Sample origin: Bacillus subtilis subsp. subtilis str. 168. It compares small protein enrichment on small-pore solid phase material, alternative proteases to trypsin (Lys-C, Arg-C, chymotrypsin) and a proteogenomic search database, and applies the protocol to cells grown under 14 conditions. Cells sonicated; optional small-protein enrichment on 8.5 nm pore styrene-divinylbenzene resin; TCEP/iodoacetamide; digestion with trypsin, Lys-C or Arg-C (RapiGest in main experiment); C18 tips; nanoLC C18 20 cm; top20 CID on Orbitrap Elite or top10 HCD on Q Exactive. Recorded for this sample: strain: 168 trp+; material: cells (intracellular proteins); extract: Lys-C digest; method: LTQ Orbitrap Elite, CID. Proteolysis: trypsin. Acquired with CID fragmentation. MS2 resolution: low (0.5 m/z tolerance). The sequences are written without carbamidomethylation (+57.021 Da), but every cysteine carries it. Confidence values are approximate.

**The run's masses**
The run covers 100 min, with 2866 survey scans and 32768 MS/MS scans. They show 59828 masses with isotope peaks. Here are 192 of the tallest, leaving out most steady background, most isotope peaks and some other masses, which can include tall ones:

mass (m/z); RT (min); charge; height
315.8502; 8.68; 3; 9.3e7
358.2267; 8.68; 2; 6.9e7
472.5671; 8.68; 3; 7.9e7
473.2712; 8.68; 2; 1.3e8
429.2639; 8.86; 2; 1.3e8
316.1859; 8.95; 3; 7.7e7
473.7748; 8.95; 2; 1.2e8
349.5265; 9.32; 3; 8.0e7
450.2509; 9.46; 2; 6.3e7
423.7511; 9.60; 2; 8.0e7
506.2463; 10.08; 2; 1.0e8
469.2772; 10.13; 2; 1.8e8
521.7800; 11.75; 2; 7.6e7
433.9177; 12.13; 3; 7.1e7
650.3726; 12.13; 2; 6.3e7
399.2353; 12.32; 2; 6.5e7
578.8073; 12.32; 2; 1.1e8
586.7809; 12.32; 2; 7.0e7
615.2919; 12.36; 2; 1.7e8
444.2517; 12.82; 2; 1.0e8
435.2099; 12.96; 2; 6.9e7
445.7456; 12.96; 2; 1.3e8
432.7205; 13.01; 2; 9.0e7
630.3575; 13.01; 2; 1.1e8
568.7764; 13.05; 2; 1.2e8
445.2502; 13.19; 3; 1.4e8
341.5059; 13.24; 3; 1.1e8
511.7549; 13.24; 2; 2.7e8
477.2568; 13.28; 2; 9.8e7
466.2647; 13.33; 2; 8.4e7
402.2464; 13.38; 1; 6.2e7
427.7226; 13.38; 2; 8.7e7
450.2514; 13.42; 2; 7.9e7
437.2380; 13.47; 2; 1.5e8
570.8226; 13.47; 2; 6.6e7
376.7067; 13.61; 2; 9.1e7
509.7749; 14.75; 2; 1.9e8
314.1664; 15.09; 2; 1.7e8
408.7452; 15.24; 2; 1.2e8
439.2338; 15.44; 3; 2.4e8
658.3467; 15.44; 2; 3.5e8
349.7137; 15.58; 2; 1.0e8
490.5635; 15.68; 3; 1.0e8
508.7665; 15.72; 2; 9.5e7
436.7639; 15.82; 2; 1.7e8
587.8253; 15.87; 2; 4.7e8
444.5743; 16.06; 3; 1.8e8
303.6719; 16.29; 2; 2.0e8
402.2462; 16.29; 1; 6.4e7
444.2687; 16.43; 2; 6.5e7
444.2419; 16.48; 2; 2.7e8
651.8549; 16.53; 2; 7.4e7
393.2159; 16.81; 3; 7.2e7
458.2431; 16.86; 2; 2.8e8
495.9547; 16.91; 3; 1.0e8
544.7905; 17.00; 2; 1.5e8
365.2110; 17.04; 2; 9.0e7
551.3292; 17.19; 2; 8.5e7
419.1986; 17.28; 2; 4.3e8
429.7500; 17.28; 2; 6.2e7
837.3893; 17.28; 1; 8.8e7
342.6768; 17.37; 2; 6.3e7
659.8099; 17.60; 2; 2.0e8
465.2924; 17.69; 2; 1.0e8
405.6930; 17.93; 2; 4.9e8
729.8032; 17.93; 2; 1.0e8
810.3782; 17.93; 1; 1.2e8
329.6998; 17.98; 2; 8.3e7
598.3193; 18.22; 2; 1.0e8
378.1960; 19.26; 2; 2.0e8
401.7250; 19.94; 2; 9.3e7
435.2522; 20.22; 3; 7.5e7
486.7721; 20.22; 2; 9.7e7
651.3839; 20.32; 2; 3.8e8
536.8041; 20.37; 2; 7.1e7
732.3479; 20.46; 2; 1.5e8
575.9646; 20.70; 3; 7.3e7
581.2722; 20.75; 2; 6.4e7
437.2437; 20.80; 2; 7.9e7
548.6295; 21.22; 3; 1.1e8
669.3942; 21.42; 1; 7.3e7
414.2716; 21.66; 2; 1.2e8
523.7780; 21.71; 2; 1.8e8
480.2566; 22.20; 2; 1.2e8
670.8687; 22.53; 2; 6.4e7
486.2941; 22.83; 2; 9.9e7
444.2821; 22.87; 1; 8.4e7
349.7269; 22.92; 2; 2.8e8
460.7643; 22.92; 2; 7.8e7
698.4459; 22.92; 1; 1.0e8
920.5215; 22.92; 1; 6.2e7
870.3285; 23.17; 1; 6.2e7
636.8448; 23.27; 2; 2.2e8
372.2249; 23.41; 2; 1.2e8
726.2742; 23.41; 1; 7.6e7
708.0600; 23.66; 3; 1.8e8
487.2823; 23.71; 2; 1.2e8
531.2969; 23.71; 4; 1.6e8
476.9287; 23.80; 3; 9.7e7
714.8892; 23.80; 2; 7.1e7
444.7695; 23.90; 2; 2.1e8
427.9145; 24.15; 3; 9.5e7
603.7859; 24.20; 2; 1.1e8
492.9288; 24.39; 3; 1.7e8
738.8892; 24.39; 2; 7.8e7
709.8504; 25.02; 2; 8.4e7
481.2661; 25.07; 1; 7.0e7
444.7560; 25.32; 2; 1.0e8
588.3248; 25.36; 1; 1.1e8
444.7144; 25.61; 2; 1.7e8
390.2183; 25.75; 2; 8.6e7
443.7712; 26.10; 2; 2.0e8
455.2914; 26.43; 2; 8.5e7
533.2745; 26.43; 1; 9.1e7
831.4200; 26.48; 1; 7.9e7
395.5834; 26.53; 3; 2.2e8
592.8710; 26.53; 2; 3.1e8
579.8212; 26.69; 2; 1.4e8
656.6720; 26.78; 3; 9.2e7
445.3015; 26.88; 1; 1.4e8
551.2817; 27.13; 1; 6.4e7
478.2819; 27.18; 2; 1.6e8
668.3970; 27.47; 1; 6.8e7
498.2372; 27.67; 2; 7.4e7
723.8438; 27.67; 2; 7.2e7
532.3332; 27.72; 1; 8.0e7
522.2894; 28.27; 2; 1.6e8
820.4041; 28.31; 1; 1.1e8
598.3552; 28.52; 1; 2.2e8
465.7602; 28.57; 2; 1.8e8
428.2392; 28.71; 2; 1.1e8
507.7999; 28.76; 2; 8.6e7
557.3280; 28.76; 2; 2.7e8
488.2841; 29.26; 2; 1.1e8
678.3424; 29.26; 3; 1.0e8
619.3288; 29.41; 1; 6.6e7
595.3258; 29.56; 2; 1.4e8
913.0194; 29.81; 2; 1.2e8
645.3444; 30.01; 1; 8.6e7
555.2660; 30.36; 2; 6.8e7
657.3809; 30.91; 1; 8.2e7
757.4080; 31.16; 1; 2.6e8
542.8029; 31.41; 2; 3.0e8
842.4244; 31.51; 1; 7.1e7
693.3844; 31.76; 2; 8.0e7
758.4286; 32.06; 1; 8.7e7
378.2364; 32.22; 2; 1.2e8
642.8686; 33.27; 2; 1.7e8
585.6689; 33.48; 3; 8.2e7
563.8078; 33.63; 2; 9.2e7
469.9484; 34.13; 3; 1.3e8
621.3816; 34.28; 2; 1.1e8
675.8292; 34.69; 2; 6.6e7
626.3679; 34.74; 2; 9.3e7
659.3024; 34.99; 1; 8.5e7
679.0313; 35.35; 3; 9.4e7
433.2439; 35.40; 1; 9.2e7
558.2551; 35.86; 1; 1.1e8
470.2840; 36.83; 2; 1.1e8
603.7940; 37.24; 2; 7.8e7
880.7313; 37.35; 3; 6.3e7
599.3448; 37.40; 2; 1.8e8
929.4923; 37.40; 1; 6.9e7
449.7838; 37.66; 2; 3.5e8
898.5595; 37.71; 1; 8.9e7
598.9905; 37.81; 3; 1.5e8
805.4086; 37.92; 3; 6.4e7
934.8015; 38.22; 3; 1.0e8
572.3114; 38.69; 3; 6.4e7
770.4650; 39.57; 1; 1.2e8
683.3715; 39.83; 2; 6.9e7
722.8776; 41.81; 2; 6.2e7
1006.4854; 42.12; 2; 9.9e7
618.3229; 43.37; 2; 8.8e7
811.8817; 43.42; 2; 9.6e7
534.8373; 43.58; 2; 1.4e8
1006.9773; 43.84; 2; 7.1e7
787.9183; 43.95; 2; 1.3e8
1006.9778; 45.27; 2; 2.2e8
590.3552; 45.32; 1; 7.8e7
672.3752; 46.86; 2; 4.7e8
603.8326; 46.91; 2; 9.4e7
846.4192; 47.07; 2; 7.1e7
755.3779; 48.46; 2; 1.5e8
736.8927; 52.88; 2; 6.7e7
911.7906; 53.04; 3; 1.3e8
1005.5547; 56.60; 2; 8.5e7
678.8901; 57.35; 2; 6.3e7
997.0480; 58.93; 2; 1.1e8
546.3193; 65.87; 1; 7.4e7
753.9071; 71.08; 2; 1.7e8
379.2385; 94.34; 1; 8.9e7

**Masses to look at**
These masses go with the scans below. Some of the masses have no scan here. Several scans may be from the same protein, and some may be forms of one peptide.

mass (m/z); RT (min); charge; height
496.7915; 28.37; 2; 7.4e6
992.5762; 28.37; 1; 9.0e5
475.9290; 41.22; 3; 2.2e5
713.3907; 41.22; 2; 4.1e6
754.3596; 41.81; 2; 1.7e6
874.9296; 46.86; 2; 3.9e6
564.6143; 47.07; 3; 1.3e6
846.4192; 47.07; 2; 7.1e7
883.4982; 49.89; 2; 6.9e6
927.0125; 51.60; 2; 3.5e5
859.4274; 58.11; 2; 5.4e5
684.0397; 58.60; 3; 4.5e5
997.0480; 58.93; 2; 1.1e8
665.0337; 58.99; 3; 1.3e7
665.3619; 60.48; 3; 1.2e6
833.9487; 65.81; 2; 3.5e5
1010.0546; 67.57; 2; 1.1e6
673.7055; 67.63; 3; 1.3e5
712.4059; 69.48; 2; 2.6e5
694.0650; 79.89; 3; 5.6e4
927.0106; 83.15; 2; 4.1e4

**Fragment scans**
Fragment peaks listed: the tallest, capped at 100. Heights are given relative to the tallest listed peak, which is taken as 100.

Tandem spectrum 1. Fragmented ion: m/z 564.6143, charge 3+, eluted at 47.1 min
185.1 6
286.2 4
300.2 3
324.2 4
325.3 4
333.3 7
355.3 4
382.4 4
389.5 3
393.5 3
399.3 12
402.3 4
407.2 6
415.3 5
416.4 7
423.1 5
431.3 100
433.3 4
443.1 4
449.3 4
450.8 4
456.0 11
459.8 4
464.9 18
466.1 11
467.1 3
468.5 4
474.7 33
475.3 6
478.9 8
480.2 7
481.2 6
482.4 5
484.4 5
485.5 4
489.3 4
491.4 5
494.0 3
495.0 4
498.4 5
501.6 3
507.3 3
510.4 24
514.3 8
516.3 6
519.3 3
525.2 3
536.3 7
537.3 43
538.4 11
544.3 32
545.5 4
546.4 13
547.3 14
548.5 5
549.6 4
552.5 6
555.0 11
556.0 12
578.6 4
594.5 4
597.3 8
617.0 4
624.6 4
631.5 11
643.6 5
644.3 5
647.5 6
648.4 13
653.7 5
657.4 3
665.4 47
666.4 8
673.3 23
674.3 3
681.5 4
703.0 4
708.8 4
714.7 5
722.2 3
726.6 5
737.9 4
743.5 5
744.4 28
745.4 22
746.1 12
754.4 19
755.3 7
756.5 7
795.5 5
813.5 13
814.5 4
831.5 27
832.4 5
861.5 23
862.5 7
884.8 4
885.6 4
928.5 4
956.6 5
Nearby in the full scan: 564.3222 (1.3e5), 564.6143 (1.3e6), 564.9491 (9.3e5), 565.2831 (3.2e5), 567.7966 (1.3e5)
Assigned peaks: y8^2 or b4 at 431.3; y6 at 665.4; y5 at 537.3; y9^2 at 474.7; b5 at 544.3; b7 at 744.4; b8 at 831.5; y10^2 at 510.4; b6 at 673.3; y8 at 861.5; y14^2 at 754.4; b9^2 at 464.9; y6-NH3 at 648.4; b8-H2O at 813.5; y5 isotope at 538.4; y12^2 at 631.5; b9-H2O^2 at 456.0; b10^2 at 514.3; y6 isotope at 666.4; y8 isotope at 862.5; b2 at 185.1; b8 isotope at 832.4; b5 isotope at 545.5; b8-H2O isotope at 814.5; b9 at 928.5; b3 at 300.2; y5-H2O at 519.3; b6 isotope at 674.3
Shortlist:
1) ALDMLEASPVQGFDAK (very strong)
From: Malate dehydrogenase (mdh, P49814)

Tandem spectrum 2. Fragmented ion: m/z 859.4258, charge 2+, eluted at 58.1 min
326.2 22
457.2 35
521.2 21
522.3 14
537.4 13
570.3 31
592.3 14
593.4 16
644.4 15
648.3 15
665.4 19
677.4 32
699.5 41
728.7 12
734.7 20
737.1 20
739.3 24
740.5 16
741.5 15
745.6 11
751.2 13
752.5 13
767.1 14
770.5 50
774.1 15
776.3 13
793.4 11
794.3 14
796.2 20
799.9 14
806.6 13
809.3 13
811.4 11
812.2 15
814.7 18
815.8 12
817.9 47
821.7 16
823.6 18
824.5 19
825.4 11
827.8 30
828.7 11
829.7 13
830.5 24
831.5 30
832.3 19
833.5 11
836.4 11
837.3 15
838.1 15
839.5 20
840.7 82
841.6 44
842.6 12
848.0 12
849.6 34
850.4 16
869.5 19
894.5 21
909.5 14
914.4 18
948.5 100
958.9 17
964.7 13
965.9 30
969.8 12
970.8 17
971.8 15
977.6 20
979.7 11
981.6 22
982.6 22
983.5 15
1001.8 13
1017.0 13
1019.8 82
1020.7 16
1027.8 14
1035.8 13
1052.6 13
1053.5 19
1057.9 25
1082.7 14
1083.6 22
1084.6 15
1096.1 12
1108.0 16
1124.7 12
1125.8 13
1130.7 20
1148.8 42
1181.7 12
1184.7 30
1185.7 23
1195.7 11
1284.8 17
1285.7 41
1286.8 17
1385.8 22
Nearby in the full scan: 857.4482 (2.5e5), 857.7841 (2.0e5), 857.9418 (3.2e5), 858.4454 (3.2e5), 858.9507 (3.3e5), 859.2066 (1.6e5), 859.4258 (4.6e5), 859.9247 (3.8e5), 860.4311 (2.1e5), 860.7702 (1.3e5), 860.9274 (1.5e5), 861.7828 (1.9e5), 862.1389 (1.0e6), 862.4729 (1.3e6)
Compared with scan 1, the neutral mass is about 26.02 Da heavier. Recurring here: that scan's y5 and y6. Shifted by that mass: scan 1's b3 to 326.2, b5 to 570.3, b6 to 699.5, b7 to 770.5.
Assigned peaks: y9 at 948.5; y10 at 1019.8; b7 at 770.5; y11 at 1148.8; b6 at 699.5; b4 at 457.2; b5 at 570.3; b13 at 1385.8; b3 at 326.2; b8-H2O at 839.5; y6 at 665.4; y10 isotope at 1020.7; b7-H2O at 752.5; y5 at 537.4; b11 at 1181.7
Shortlist:
1) (+26.02)-ALDMLEASPVQGFDAK (strong)
From: Malate dehydrogenase (mdh, P49814)

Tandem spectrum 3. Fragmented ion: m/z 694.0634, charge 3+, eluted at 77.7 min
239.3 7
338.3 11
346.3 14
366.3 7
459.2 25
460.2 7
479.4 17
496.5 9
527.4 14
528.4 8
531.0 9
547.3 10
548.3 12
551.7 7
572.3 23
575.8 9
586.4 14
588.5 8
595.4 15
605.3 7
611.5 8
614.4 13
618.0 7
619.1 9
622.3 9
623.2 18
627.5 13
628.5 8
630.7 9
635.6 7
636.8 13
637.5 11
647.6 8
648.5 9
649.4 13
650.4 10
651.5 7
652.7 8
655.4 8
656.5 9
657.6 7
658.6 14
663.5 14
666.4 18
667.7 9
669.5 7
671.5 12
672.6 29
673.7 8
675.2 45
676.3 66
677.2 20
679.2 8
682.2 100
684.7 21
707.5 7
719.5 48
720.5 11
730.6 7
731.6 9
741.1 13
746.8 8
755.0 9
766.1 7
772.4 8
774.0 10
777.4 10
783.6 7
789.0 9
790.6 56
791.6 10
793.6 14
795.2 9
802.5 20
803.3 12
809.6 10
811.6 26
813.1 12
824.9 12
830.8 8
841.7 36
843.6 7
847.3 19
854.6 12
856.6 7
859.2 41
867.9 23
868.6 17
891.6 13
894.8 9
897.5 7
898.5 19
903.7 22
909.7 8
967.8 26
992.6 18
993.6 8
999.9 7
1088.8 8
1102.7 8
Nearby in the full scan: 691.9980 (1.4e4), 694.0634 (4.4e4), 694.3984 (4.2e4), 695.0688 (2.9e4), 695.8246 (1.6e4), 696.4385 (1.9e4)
Assigned peaks: y7 at 790.6; y6 at 719.5; b18-H2O^2 at 859.2; b17^2 at 811.6; y4 at 459.2; b18^2 at 867.9; y5 at 572.3; b19^2 at 903.7; y9 at 992.6; b13^2 at 595.4; b5 at 527.4; y3 at 346.3; y8 at 891.6; y6 isotope at 720.5; y16^2 at 777.4; y7 isotope at 791.6; b16^2 at 755.0; b7 at 655.4; y12^2 at 611.5; y7-H2O at 772.4; y9 isotope at 993.6; y4 isotope at 460.2
Shortlist:
1) KVSVIGAGFTGATTAFLIAQK (very strong)
From: Malate dehydrogenase (mdh, P49814)

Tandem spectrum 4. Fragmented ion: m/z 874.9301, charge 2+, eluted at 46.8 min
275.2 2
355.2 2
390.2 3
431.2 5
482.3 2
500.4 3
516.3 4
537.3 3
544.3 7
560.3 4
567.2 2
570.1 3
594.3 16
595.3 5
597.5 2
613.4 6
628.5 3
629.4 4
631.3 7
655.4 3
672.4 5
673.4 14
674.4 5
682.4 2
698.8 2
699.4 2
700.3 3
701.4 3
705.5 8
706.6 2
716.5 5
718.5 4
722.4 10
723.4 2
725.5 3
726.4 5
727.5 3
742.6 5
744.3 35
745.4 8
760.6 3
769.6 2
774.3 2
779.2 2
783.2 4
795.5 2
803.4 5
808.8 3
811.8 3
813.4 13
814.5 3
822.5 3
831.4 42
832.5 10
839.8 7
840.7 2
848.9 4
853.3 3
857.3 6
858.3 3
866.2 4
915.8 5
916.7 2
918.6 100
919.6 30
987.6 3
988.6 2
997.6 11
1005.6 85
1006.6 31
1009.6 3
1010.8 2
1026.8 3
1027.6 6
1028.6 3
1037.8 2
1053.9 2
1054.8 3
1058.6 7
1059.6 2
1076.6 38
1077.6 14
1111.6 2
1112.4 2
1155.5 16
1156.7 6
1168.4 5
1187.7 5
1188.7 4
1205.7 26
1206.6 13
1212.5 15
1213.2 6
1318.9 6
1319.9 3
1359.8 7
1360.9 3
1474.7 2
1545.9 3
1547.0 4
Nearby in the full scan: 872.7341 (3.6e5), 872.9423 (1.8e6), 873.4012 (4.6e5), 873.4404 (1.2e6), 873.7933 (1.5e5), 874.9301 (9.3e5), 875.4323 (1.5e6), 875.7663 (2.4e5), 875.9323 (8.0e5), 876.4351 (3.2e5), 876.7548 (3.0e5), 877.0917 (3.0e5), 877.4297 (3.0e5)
Assigned peaks: no assignments
Shortlist: none found

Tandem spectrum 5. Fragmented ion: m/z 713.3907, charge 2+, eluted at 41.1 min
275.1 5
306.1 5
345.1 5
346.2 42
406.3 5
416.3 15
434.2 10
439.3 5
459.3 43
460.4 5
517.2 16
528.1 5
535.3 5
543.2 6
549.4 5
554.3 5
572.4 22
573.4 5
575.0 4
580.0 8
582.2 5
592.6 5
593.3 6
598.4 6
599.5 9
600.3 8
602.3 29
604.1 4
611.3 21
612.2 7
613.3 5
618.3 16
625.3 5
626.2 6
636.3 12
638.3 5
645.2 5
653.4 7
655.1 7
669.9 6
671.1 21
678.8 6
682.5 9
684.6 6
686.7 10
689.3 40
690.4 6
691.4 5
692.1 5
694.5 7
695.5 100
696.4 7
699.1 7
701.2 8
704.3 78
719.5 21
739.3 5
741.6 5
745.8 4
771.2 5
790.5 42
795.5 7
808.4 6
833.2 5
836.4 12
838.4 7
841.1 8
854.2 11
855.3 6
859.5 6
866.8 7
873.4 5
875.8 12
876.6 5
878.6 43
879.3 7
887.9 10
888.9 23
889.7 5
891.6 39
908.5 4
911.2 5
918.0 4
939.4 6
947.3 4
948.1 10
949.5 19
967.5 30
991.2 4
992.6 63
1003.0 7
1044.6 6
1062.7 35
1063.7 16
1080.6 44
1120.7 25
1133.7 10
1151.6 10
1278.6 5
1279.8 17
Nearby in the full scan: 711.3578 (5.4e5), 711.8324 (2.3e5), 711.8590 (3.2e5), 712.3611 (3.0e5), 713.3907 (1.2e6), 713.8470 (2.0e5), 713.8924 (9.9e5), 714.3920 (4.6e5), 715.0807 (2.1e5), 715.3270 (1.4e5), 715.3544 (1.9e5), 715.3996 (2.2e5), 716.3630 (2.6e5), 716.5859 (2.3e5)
Relative to scan 3, this peptide measures about 654.40 Da lighter. Recurring here: scan 3's y3, y4, y5, y6, y7, y8, y9 and y12^2.
Assigned peaks: parent-H2O^2 at 704.3; y9 at 992.6; b11 at 1080.6; y4 at 459.3; y7 at 790.5; y3 at 346.2; b8-H2O at 689.3; y8 at 891.6; b11-H2O at 1062.7; b10 at 967.5; y11 at 1120.7; y5 at 572.4; y12^2 at 611.3; y6 at 719.5; b10-H2O at 949.5; b13 at 1279.8; y10 at 1063.7; b7-H2O at 618.3; b6-H2O at 517.2; b5-H2O at 416.3; b9-H2O at 836.4; b7 at 636.3; b12 at 1151.6; b12-H2O at 1133.7; b5 at 434.2; b8-H2O isotope at 690.4; b6 at 535.3; y2 at 275.1; a5 at 406.3; y5 isotope at 573.4; y4 isotope at 460.4
Shortlist:
1) GFTGATTAFLIAQK (very strong)
From: Malate dehydrogenase (mdh, P49814)

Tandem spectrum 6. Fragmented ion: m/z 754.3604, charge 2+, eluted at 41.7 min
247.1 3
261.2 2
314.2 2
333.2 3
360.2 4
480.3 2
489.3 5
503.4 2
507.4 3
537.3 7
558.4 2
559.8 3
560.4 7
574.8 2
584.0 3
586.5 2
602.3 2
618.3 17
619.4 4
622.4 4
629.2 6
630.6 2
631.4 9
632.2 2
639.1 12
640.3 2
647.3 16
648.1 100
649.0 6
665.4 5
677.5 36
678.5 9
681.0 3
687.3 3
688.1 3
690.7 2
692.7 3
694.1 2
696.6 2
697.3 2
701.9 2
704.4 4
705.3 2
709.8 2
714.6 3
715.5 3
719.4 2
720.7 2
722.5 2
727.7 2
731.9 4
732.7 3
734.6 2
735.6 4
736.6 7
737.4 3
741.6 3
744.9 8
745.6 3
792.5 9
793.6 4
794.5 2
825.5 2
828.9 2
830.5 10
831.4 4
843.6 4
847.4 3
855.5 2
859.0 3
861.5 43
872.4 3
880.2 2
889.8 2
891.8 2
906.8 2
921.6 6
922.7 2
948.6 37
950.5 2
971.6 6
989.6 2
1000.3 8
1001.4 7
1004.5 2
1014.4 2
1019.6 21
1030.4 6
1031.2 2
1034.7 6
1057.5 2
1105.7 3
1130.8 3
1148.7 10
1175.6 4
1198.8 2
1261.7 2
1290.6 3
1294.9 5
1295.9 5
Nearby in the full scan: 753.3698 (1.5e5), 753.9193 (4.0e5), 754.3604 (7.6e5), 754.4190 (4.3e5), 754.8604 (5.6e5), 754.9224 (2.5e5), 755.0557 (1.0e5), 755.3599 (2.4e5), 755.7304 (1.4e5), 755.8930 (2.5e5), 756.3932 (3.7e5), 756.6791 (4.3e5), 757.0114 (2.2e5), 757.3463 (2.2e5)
Compared with scan 1, this peptide measures about 184.11 Da lighter. Recurring here: scan 1's y5, y6, y8 and y12^2. Moved by the same mass: scan 1's b5 to 360.2 (b3 here), b6 to 489.3 (b4 here), b7 to 560.4 (b5 here), b8 to 647.3 (b6 here).
Assigned peaks: y8 at 861.5; y9 at 948.6; y10 at 1019.6; b6 at 647.3; y11 at 1148.7; y12^2 at 631.4; b5 at 560.4; y5 at 537.3; b9 at 971.6; y6 at 665.4; b4 at 489.3; b11 at 1175.6; b3 at 360.2; y3 at 333.2; b12 at 1290.6; b2 at 247.1; b8-H2O at 825.5; y4 at 480.3
Shortlist:
1) DMLEASPVQGFDAK (very strong)
From: Malate dehydrogenase (mdh, P49814)

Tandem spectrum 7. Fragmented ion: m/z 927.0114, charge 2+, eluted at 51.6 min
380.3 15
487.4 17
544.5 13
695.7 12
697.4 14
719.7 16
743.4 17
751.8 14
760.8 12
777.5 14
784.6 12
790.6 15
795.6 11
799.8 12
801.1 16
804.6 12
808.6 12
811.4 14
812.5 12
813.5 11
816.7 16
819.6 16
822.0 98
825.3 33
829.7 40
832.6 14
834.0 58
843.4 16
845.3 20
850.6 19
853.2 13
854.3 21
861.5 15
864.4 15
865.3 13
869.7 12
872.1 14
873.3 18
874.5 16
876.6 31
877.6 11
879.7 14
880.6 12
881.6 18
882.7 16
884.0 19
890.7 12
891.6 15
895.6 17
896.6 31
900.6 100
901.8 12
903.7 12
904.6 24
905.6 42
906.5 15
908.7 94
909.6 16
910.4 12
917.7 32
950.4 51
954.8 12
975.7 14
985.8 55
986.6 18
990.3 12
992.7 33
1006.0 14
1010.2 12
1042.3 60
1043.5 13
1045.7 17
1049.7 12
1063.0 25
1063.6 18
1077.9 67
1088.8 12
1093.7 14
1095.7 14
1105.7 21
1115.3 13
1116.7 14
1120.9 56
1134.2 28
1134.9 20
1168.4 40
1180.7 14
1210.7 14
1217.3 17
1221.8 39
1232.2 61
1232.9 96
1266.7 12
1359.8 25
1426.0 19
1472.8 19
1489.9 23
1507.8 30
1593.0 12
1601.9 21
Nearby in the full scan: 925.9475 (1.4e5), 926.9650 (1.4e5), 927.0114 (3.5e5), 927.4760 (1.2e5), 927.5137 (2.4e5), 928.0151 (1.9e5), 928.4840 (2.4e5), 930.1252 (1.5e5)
Compared with scan 3, this peptide measures about 227.16 Da lighter. Shared peaks include that scan's y6, y8 and y9.
Assigned peaks: y17^2 at 834.0; y11 at 1120.9; y12 at 1221.8; y9 at 992.7; parent-H2O^2 at 917.7; b16 at 1507.8; b16-H2O at 1489.9; y14 at 1426.0; y10 or b12 at 1063.6; y10-H2O or b12-H2O at 1045.7; y6 at 719.7; y8 at 891.6; b10 at 861.5; y7 or b9 at 790.6; b13-H2O at 1116.7
Shortlist:
1) SVIGAGFTGATTAFLIAQK (very strong)
From: Malate dehydrogenase (mdh, P49814)

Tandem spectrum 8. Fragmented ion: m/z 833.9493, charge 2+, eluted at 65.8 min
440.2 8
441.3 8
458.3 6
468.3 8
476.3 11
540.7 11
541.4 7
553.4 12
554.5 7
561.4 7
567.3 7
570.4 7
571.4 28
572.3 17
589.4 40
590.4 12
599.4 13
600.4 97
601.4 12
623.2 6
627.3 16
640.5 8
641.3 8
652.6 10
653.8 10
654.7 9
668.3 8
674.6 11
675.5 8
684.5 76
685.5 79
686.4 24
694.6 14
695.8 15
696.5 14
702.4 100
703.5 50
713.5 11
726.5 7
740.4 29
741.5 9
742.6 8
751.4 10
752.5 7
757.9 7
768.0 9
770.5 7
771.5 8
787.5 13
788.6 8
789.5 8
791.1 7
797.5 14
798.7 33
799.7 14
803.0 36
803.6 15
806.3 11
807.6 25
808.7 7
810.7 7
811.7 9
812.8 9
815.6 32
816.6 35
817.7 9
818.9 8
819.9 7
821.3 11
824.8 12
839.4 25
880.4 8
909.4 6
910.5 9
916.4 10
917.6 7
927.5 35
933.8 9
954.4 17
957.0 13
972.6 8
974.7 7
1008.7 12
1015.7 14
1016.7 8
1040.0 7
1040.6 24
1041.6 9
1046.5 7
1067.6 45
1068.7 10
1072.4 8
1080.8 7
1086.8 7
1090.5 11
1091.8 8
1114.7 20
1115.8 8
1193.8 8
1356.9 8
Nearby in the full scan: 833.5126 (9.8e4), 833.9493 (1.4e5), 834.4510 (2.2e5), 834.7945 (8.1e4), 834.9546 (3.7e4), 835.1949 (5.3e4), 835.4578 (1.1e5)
Assigned peaks: y5 at 600.4; b10 at 1067.6; y8 at 927.5; b7 at 740.4; b8 at 839.4; y9 at 1040.6; b6 at 627.3; a6 at 599.4; y5 isotope at 601.4; parent-H2O^2 at 824.8; y6 at 713.5; b10 isotope at 1068.7; y8-NH3 at 910.5; b7 isotope at 741.5; y9 isotope at 1041.6; y8-H2O at 909.4
Shortlist:
1) ELADVVLVDIPQLEN (moderate)
From: Malate dehydrogenase (mdh, P49814), if the peptide is right

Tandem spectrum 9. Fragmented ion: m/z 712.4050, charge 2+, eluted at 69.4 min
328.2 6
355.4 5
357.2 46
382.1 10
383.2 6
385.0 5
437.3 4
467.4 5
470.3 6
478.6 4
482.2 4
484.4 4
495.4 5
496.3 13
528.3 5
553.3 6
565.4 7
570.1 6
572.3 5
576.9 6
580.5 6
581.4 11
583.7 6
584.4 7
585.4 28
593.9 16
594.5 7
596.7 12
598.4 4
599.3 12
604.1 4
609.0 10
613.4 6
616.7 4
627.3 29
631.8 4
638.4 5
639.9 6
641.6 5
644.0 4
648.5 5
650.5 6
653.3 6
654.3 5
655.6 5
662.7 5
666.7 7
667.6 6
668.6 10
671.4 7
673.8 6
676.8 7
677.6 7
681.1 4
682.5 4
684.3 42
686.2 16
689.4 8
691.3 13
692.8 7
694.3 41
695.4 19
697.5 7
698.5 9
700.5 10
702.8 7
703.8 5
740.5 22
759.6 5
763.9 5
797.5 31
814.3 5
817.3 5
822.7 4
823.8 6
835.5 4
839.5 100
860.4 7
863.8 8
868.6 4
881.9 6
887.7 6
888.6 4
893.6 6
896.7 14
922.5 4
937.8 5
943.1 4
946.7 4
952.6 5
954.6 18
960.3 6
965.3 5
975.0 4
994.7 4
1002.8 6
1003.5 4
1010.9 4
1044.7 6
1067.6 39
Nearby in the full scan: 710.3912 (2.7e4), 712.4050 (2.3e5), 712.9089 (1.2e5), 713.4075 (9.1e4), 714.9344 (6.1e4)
Assigned peaks: b8 at 839.5; y3 at 357.2; y6 at 684.3; b10 at 1067.6; y7 at 797.5; b6 at 627.3; y5 at 585.4; b7 at 740.5; b9 at 954.6; y8 at 896.7; a6 at 599.3; y4 at 470.3; b5 at 528.3
Shortlist:
1) ELADVVLVDIPQL (very strong)
From: Malate dehydrogenase (mdh, P49814)

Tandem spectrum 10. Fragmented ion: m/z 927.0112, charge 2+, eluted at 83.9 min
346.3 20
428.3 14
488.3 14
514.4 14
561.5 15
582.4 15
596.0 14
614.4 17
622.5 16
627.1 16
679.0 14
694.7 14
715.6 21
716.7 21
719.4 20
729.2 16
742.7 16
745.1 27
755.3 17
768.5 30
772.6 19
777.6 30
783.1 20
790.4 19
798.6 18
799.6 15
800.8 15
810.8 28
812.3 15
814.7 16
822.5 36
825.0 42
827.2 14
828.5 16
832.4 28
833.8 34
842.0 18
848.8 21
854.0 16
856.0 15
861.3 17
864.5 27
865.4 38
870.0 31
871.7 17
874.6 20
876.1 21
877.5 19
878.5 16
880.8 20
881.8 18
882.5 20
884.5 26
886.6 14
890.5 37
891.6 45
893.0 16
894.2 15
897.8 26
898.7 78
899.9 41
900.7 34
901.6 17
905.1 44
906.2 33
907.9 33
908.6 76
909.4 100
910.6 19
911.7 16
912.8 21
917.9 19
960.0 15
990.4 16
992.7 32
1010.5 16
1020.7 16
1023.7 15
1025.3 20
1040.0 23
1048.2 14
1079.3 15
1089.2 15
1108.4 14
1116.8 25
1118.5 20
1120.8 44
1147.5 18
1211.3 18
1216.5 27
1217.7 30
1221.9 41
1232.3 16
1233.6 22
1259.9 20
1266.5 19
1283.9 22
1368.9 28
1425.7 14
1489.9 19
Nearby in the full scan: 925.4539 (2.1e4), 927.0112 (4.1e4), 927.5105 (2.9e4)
Same precursor as scan 7, but 32 min later. Recurring here: that scan's y8, y9, y11 and y12.
Assigned peaks: y8 at 891.6; y11 at 1120.8; y12 at 1221.9; y9 at 992.7; y16^2 at 777.6; y13 at 1368.9; b8-H2O at 715.6; y8-NH3 or y18-H2O^2 at 874.6; y3 at 346.3; b16-H2O at 1489.9; y7-H2O at 772.6; b7-H2O at 614.4; b5 at 428.3
Shortlist:
1) SVIGAGFTGATTAFLIAQK (very strong)
From: Malate dehydrogenase (mdh, P49814)

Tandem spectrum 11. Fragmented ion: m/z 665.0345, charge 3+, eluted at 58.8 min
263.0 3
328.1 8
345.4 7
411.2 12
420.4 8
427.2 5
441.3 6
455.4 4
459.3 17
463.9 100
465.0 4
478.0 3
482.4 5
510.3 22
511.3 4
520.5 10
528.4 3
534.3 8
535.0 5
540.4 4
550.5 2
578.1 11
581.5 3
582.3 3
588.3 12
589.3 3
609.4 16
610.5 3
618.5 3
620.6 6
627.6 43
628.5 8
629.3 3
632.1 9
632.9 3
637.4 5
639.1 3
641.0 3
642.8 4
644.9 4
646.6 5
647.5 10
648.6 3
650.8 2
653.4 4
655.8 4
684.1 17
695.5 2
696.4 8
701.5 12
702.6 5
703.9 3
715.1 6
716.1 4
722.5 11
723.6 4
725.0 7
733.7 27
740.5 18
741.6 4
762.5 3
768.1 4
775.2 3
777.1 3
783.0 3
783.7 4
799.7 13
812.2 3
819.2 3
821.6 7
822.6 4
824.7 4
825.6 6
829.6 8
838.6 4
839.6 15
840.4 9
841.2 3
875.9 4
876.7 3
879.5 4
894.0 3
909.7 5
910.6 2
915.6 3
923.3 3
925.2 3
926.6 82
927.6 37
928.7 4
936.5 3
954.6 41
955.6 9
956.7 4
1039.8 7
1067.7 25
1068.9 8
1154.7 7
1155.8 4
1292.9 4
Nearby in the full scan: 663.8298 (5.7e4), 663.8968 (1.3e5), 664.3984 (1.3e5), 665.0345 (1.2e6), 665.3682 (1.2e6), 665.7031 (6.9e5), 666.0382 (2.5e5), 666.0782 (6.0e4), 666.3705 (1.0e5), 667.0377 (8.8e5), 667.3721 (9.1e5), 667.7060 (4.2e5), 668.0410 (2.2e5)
Relative to scan 9, the neutral mass is about 569.29 Da heavier. Shared peaks include that scan's b5, b7, b8, b9 and b10. Shifted by that mass: scan 9's y3 to 926.6 (y8 here), y5 to 1154.7 (y10 here).
Assigned peaks: y8^2 at 463.9; y8 at 926.6; y11^2 at 627.6; b9 at 954.6; y8 isotope at 927.6; y13^2 at 733.7; b10 at 1067.7; b5-H2O at 510.3; b7 at 740.5; y4 at 459.3; y12^2 at 684.1; b6-H2O at 609.4; b8 at 839.6; b4-H2O at 411.2; y6 at 701.5; y5 at 588.3; y10^2 at 578.1; b7-H2O at 722.5; y9^2 at 520.5; b9 isotope at 955.6; b10^2 at 534.3; y7 at 829.6; y10 at 1154.7; y4-H2O at 441.3; y6 isotope at 702.6; b12 at 1292.9; b7-H2O isotope at 723.6; b7 isotope at 741.6; b5-H2O isotope at 511.3; y10 isotope at 1155.8; b6-H2O isotope at 610.5; b5 at 528.4; y5 isotope at 589.3; y14^2 at 783.0
Shortlist:
1) ELADVVLVDIPQLENPTK (very strong)
From: Malate dehydrogenase (mdh, P49814)

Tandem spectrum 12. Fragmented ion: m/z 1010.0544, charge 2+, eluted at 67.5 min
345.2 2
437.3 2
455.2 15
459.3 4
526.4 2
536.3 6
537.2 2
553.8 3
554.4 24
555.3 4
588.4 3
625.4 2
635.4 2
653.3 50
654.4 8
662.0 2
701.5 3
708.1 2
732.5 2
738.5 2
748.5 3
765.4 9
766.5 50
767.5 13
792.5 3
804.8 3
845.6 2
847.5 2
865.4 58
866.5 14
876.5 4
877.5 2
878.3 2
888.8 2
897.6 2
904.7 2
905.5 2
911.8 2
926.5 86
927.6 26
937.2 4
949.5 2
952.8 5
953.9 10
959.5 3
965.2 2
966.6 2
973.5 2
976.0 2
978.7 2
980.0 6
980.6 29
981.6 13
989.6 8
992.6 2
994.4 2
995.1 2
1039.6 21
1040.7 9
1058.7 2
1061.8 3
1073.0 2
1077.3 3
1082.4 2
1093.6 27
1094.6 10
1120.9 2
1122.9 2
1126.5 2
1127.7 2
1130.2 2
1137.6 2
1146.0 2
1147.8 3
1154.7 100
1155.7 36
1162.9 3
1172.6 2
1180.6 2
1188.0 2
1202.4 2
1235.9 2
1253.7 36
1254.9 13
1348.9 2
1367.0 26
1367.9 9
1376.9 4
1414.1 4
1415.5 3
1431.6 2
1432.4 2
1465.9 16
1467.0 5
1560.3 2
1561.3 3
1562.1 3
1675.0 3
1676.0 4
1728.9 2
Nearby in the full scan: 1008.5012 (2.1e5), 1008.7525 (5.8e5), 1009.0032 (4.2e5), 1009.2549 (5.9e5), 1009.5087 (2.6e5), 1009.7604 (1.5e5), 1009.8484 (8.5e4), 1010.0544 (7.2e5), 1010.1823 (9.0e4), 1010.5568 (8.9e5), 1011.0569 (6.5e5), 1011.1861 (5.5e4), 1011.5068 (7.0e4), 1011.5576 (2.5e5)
Relative to scan 11, the neutral mass is about 26.01 Da heavier. Shared peaks include scan 11's y4, y5, y6, y8 and y10. Moved by the same mass: that scan's b5 to 554.4, b7 to 766.5, b8 to 865.4, b9 to 980.6, b10 to 1093.6.
Assigned peaks: y10 at 1154.7; y8 at 926.5; b8 at 865.4; b7 at 766.5; b6 at 653.3; y11 at 1253.7; y10 isotope at 1155.7; b9 at 980.6; b10 at 1093.6; y8 isotope at 927.6; y12 at 1367.0; b5 at 554.4; y9 at 1039.6; y13 at 1465.9; b4 at 455.2; b8 isotope at 866.5; y11 isotope at 1254.9; b7 isotope at 767.5; b9 isotope at 981.6; b10 isotope at 1094.6; y12 isotope at 1367.9; y9 isotope at 1040.7; b6 isotope at 654.4; b5-H2O at 536.3; y13 isotope at 1467.0; y4 at 459.3; b5 isotope at 555.3; y6 at 701.5; y5 at 588.4; b15 at 1675.0; b7-H2O at 748.5; b4-H2O at 437.3; y3 at 345.2; b8-H2O at 847.5; b6-H2O at 635.4; a5 at 526.4; y10-NH3 at 1137.6; a7 at 738.5; b5-H2O isotope at 537.2
Shortlist:
1) (+26.02)-ELADVVLVDIPQLENPTK (strong)
From: Malate dehydrogenase (mdh, P49814)

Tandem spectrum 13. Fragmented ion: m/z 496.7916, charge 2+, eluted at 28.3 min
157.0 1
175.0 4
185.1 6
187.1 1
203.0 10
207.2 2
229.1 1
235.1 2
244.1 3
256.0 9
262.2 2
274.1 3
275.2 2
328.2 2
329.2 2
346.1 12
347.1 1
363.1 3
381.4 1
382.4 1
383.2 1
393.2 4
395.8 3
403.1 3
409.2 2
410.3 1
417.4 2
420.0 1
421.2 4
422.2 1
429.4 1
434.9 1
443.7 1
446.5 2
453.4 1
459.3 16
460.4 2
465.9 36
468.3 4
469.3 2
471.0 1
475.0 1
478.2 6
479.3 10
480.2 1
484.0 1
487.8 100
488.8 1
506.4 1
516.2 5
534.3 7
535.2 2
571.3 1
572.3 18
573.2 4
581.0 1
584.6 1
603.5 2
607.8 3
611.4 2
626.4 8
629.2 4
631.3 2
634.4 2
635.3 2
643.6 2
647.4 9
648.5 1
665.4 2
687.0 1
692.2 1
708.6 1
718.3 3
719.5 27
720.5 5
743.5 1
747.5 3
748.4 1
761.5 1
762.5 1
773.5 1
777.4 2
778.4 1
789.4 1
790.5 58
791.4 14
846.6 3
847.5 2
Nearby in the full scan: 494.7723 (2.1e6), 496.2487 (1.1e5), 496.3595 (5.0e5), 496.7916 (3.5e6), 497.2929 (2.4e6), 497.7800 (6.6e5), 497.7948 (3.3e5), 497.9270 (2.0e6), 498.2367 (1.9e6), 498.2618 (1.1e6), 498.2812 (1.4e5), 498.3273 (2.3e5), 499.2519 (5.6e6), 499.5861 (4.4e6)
Against scan 5, this peptide measures about 433.20 Da lighter. Recurring here: scan 5's y3, y4, y5, y6 and y7. Shifted by that mass: scan 5's b7 to 203.0 (b2 here), b10 to 534.3 (b5 here), b11 to 647.4 (b6 here), b12 to 718.3 (b7 here), b13 to 846.6 (b8 here).
Assigned peaks: parent-H2O^2 at 487.8; y7 at 790.5; y6 at 719.5; y5 at 572.3; y4 at 459.3; y7 isotope at 791.4; y3 at 346.1; b2 at 203.0; b6 at 647.4; b3-H2O at 256.0; b5 at 534.3; b2-H2O at 185.1; b5-H2O at 516.2; y6 isotope at 720.5; b4 at 421.2; a2 at 175.0; a4 at 393.2; y5 isotope at 573.2; y7^2 at 395.8; b7 at 718.3; b8 at 846.6; b4-H2O at 403.1; b3 at 274.1; y4 isotope at 460.4; b8 isotope at 847.5; b5 isotope at 535.2; b6 isotope at 648.5; b4 isotope at 422.2
Shortlist:
1) TTAFLIAQK (very strong)
From: Malate dehydrogenase (mdh, P49814)

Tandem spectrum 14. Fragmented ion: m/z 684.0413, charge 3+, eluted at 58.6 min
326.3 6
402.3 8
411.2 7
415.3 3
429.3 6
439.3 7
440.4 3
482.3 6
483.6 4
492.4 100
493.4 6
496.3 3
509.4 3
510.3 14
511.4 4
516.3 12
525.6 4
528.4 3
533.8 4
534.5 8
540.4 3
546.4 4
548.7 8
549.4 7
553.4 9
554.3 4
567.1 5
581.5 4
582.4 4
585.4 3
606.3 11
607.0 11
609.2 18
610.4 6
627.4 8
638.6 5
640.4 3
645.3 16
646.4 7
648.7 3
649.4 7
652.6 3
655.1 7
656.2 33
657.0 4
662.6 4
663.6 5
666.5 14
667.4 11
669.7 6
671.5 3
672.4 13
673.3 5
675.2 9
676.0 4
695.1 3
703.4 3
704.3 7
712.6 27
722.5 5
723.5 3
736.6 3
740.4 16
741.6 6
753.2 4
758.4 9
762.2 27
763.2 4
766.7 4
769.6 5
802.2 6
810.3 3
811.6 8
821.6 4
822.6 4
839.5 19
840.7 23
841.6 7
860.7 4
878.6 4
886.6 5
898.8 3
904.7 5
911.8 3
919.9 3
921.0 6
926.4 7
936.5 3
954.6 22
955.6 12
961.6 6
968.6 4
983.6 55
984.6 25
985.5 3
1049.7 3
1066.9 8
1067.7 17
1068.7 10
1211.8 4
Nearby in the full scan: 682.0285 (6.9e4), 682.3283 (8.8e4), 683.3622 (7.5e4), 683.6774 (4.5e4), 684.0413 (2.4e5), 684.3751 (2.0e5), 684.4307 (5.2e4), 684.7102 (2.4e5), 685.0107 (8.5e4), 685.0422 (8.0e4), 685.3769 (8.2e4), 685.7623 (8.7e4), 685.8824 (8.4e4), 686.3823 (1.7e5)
Assigned peaks: no assignments
Shortlist: not identified

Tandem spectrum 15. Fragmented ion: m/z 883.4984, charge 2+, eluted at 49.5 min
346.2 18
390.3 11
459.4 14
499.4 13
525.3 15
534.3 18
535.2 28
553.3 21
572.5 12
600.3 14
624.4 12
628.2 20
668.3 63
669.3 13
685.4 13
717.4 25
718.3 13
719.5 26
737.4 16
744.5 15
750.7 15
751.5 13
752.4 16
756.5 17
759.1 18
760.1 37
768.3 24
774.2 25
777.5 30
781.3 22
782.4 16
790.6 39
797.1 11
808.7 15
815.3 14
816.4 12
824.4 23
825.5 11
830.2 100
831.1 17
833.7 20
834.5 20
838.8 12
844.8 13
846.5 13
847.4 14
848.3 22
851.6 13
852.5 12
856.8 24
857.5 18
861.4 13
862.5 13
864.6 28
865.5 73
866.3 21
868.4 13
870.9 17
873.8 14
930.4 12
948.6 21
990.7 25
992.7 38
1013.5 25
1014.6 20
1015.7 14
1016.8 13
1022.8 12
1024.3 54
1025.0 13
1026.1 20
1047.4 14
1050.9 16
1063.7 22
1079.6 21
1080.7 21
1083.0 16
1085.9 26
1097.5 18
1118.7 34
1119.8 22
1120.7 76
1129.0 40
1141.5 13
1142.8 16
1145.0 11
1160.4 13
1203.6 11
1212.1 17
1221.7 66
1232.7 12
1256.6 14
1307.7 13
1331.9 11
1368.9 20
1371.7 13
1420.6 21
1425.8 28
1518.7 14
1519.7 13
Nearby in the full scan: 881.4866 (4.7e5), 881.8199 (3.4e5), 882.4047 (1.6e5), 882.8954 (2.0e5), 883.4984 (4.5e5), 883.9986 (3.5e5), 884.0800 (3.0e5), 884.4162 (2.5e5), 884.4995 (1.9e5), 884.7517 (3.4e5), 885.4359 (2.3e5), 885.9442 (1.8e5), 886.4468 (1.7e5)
Compared with scan 10, this peptide measures about 87.03 Da lighter. The peaks in common include that scan's y3, y9, y11, y12, y13 and y16^2.
Assigned peaks: y11 at 1120.7; y12 at 1221.7; y7 at 790.6; y9 at 992.7; y16^2 at 777.5; y14 at 1425.8; y6 at 719.5; y10 at 1063.7; y13 at 1368.9; b10-H2O at 857.5; y3 at 346.2; b9-H2O at 756.5; y4 at 459.4; b8-H2O at 685.4; b14 at 1307.7; y5 at 572.5
Shortlist:
1) VIGAGFTGATTAFLIAQK (very strong)
From: Malate dehydrogenase (mdh, P49814)

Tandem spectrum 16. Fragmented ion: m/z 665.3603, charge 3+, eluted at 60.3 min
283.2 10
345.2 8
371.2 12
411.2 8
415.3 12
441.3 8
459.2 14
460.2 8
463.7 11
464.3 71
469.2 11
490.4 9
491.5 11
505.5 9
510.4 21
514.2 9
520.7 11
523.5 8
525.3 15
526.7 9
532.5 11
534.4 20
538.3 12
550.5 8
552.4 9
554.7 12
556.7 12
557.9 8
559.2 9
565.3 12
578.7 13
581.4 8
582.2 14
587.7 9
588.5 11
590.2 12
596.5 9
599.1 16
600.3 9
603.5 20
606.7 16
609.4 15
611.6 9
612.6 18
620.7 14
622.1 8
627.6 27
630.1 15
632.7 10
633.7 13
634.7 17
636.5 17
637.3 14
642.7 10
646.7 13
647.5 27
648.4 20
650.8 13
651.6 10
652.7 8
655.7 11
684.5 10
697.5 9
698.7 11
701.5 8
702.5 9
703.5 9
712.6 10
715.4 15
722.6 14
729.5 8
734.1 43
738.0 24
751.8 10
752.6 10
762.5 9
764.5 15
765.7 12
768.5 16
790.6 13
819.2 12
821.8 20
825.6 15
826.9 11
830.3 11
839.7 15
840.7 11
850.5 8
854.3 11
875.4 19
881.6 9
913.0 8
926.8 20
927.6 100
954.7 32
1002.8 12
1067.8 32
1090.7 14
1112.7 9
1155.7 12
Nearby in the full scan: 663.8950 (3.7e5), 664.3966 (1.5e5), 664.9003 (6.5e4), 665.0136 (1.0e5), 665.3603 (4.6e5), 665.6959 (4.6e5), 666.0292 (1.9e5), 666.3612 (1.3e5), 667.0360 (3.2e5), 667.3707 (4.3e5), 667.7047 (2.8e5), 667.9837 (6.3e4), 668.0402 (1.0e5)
Against scan 11, the neutral mass is about 0.98 Da heavier. Recurring here: scan 11's b8, b9, b10, b10^2, y5, y6, y8^2 and y13^2.
Assigned peaks: y8 at 927.6; y8^2 at 464.3; y13^2 at 734.1; b9 at 954.7; b10 at 1067.8; b6 at 627.6; b12^2 at 647.5; b5-H2O at 510.4; b10^2 at 534.4; b8 at 839.7; b15^2 at 825.6; y10^2 at 578.7; y10 at 1155.7; y5 at 588.5; y12^2 or y6-NH3 at 684.5; y3 at 345.2; y4-H2O at 441.3; y6 at 701.5
Shortlist:
1) ELADVVLVDIPQ(+0.98)LENPTK (strong)
2) ELADVVLVDIPQLEN(+0.98)PTK (very weak)
From: Malate dehydrogenase (mdh, P49814)

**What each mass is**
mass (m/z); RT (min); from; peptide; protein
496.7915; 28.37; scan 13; TTAFLIAQK; mdh
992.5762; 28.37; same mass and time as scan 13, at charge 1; TTAFLIAQK; mdh
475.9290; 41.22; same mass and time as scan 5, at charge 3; GFTGATTAFLIAQK; mdh
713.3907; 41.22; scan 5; GFTGATTAFLIAQK; mdh
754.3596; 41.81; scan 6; DMLEASPVQGFDAK; mdh
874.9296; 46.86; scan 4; unassigned; -
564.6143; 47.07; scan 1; ALDMLEASPVQGFDAK; mdh
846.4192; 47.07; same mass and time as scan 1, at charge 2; ALDMLEASPVQGFDAK; mdh
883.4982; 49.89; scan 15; VIGAGFTGATTAFLIAQK; mdh
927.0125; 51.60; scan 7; SVIGAGFTGATTAFLIAQK; mdh
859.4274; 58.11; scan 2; (+26.02)-ALDMLEASPVQGFDAK; mdh
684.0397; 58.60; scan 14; unassigned; -
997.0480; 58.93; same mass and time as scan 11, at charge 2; ELADVVLVDIPQLENPTK; mdh
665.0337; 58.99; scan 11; ELADVVLVDIPQLENPTK; mdh
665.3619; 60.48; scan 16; ELADVVLVDIPQ(+0.98)LENPTK (site uncertain); mdh
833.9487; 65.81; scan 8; ELADVVLVDIPQLEN (uncertain); mdh, if the peptide is right
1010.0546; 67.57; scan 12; (+26.02)-ELADVVLVDIPQLENPTK; mdh
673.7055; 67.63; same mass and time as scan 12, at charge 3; (+26.02)-ELADVVLVDIPQLENPTK; mdh
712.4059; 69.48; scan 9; ELADVVLVDIPQL; mdh
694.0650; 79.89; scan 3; KVSVIGAGFTGATTAFLIAQK; mdh
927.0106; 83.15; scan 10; SVIGAGFTGATTAFLIAQK; mdh

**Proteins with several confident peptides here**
- Scans 1, 2, 3, 5, 6, 7, 9, 10, 11, 12, 13, 15 and 16: 9 peptides of Malate dehydrogenase (mdh, P49814). These scans cover residues 7-45 and 48-63 of its 312 residues. Scan 8 may belong here too.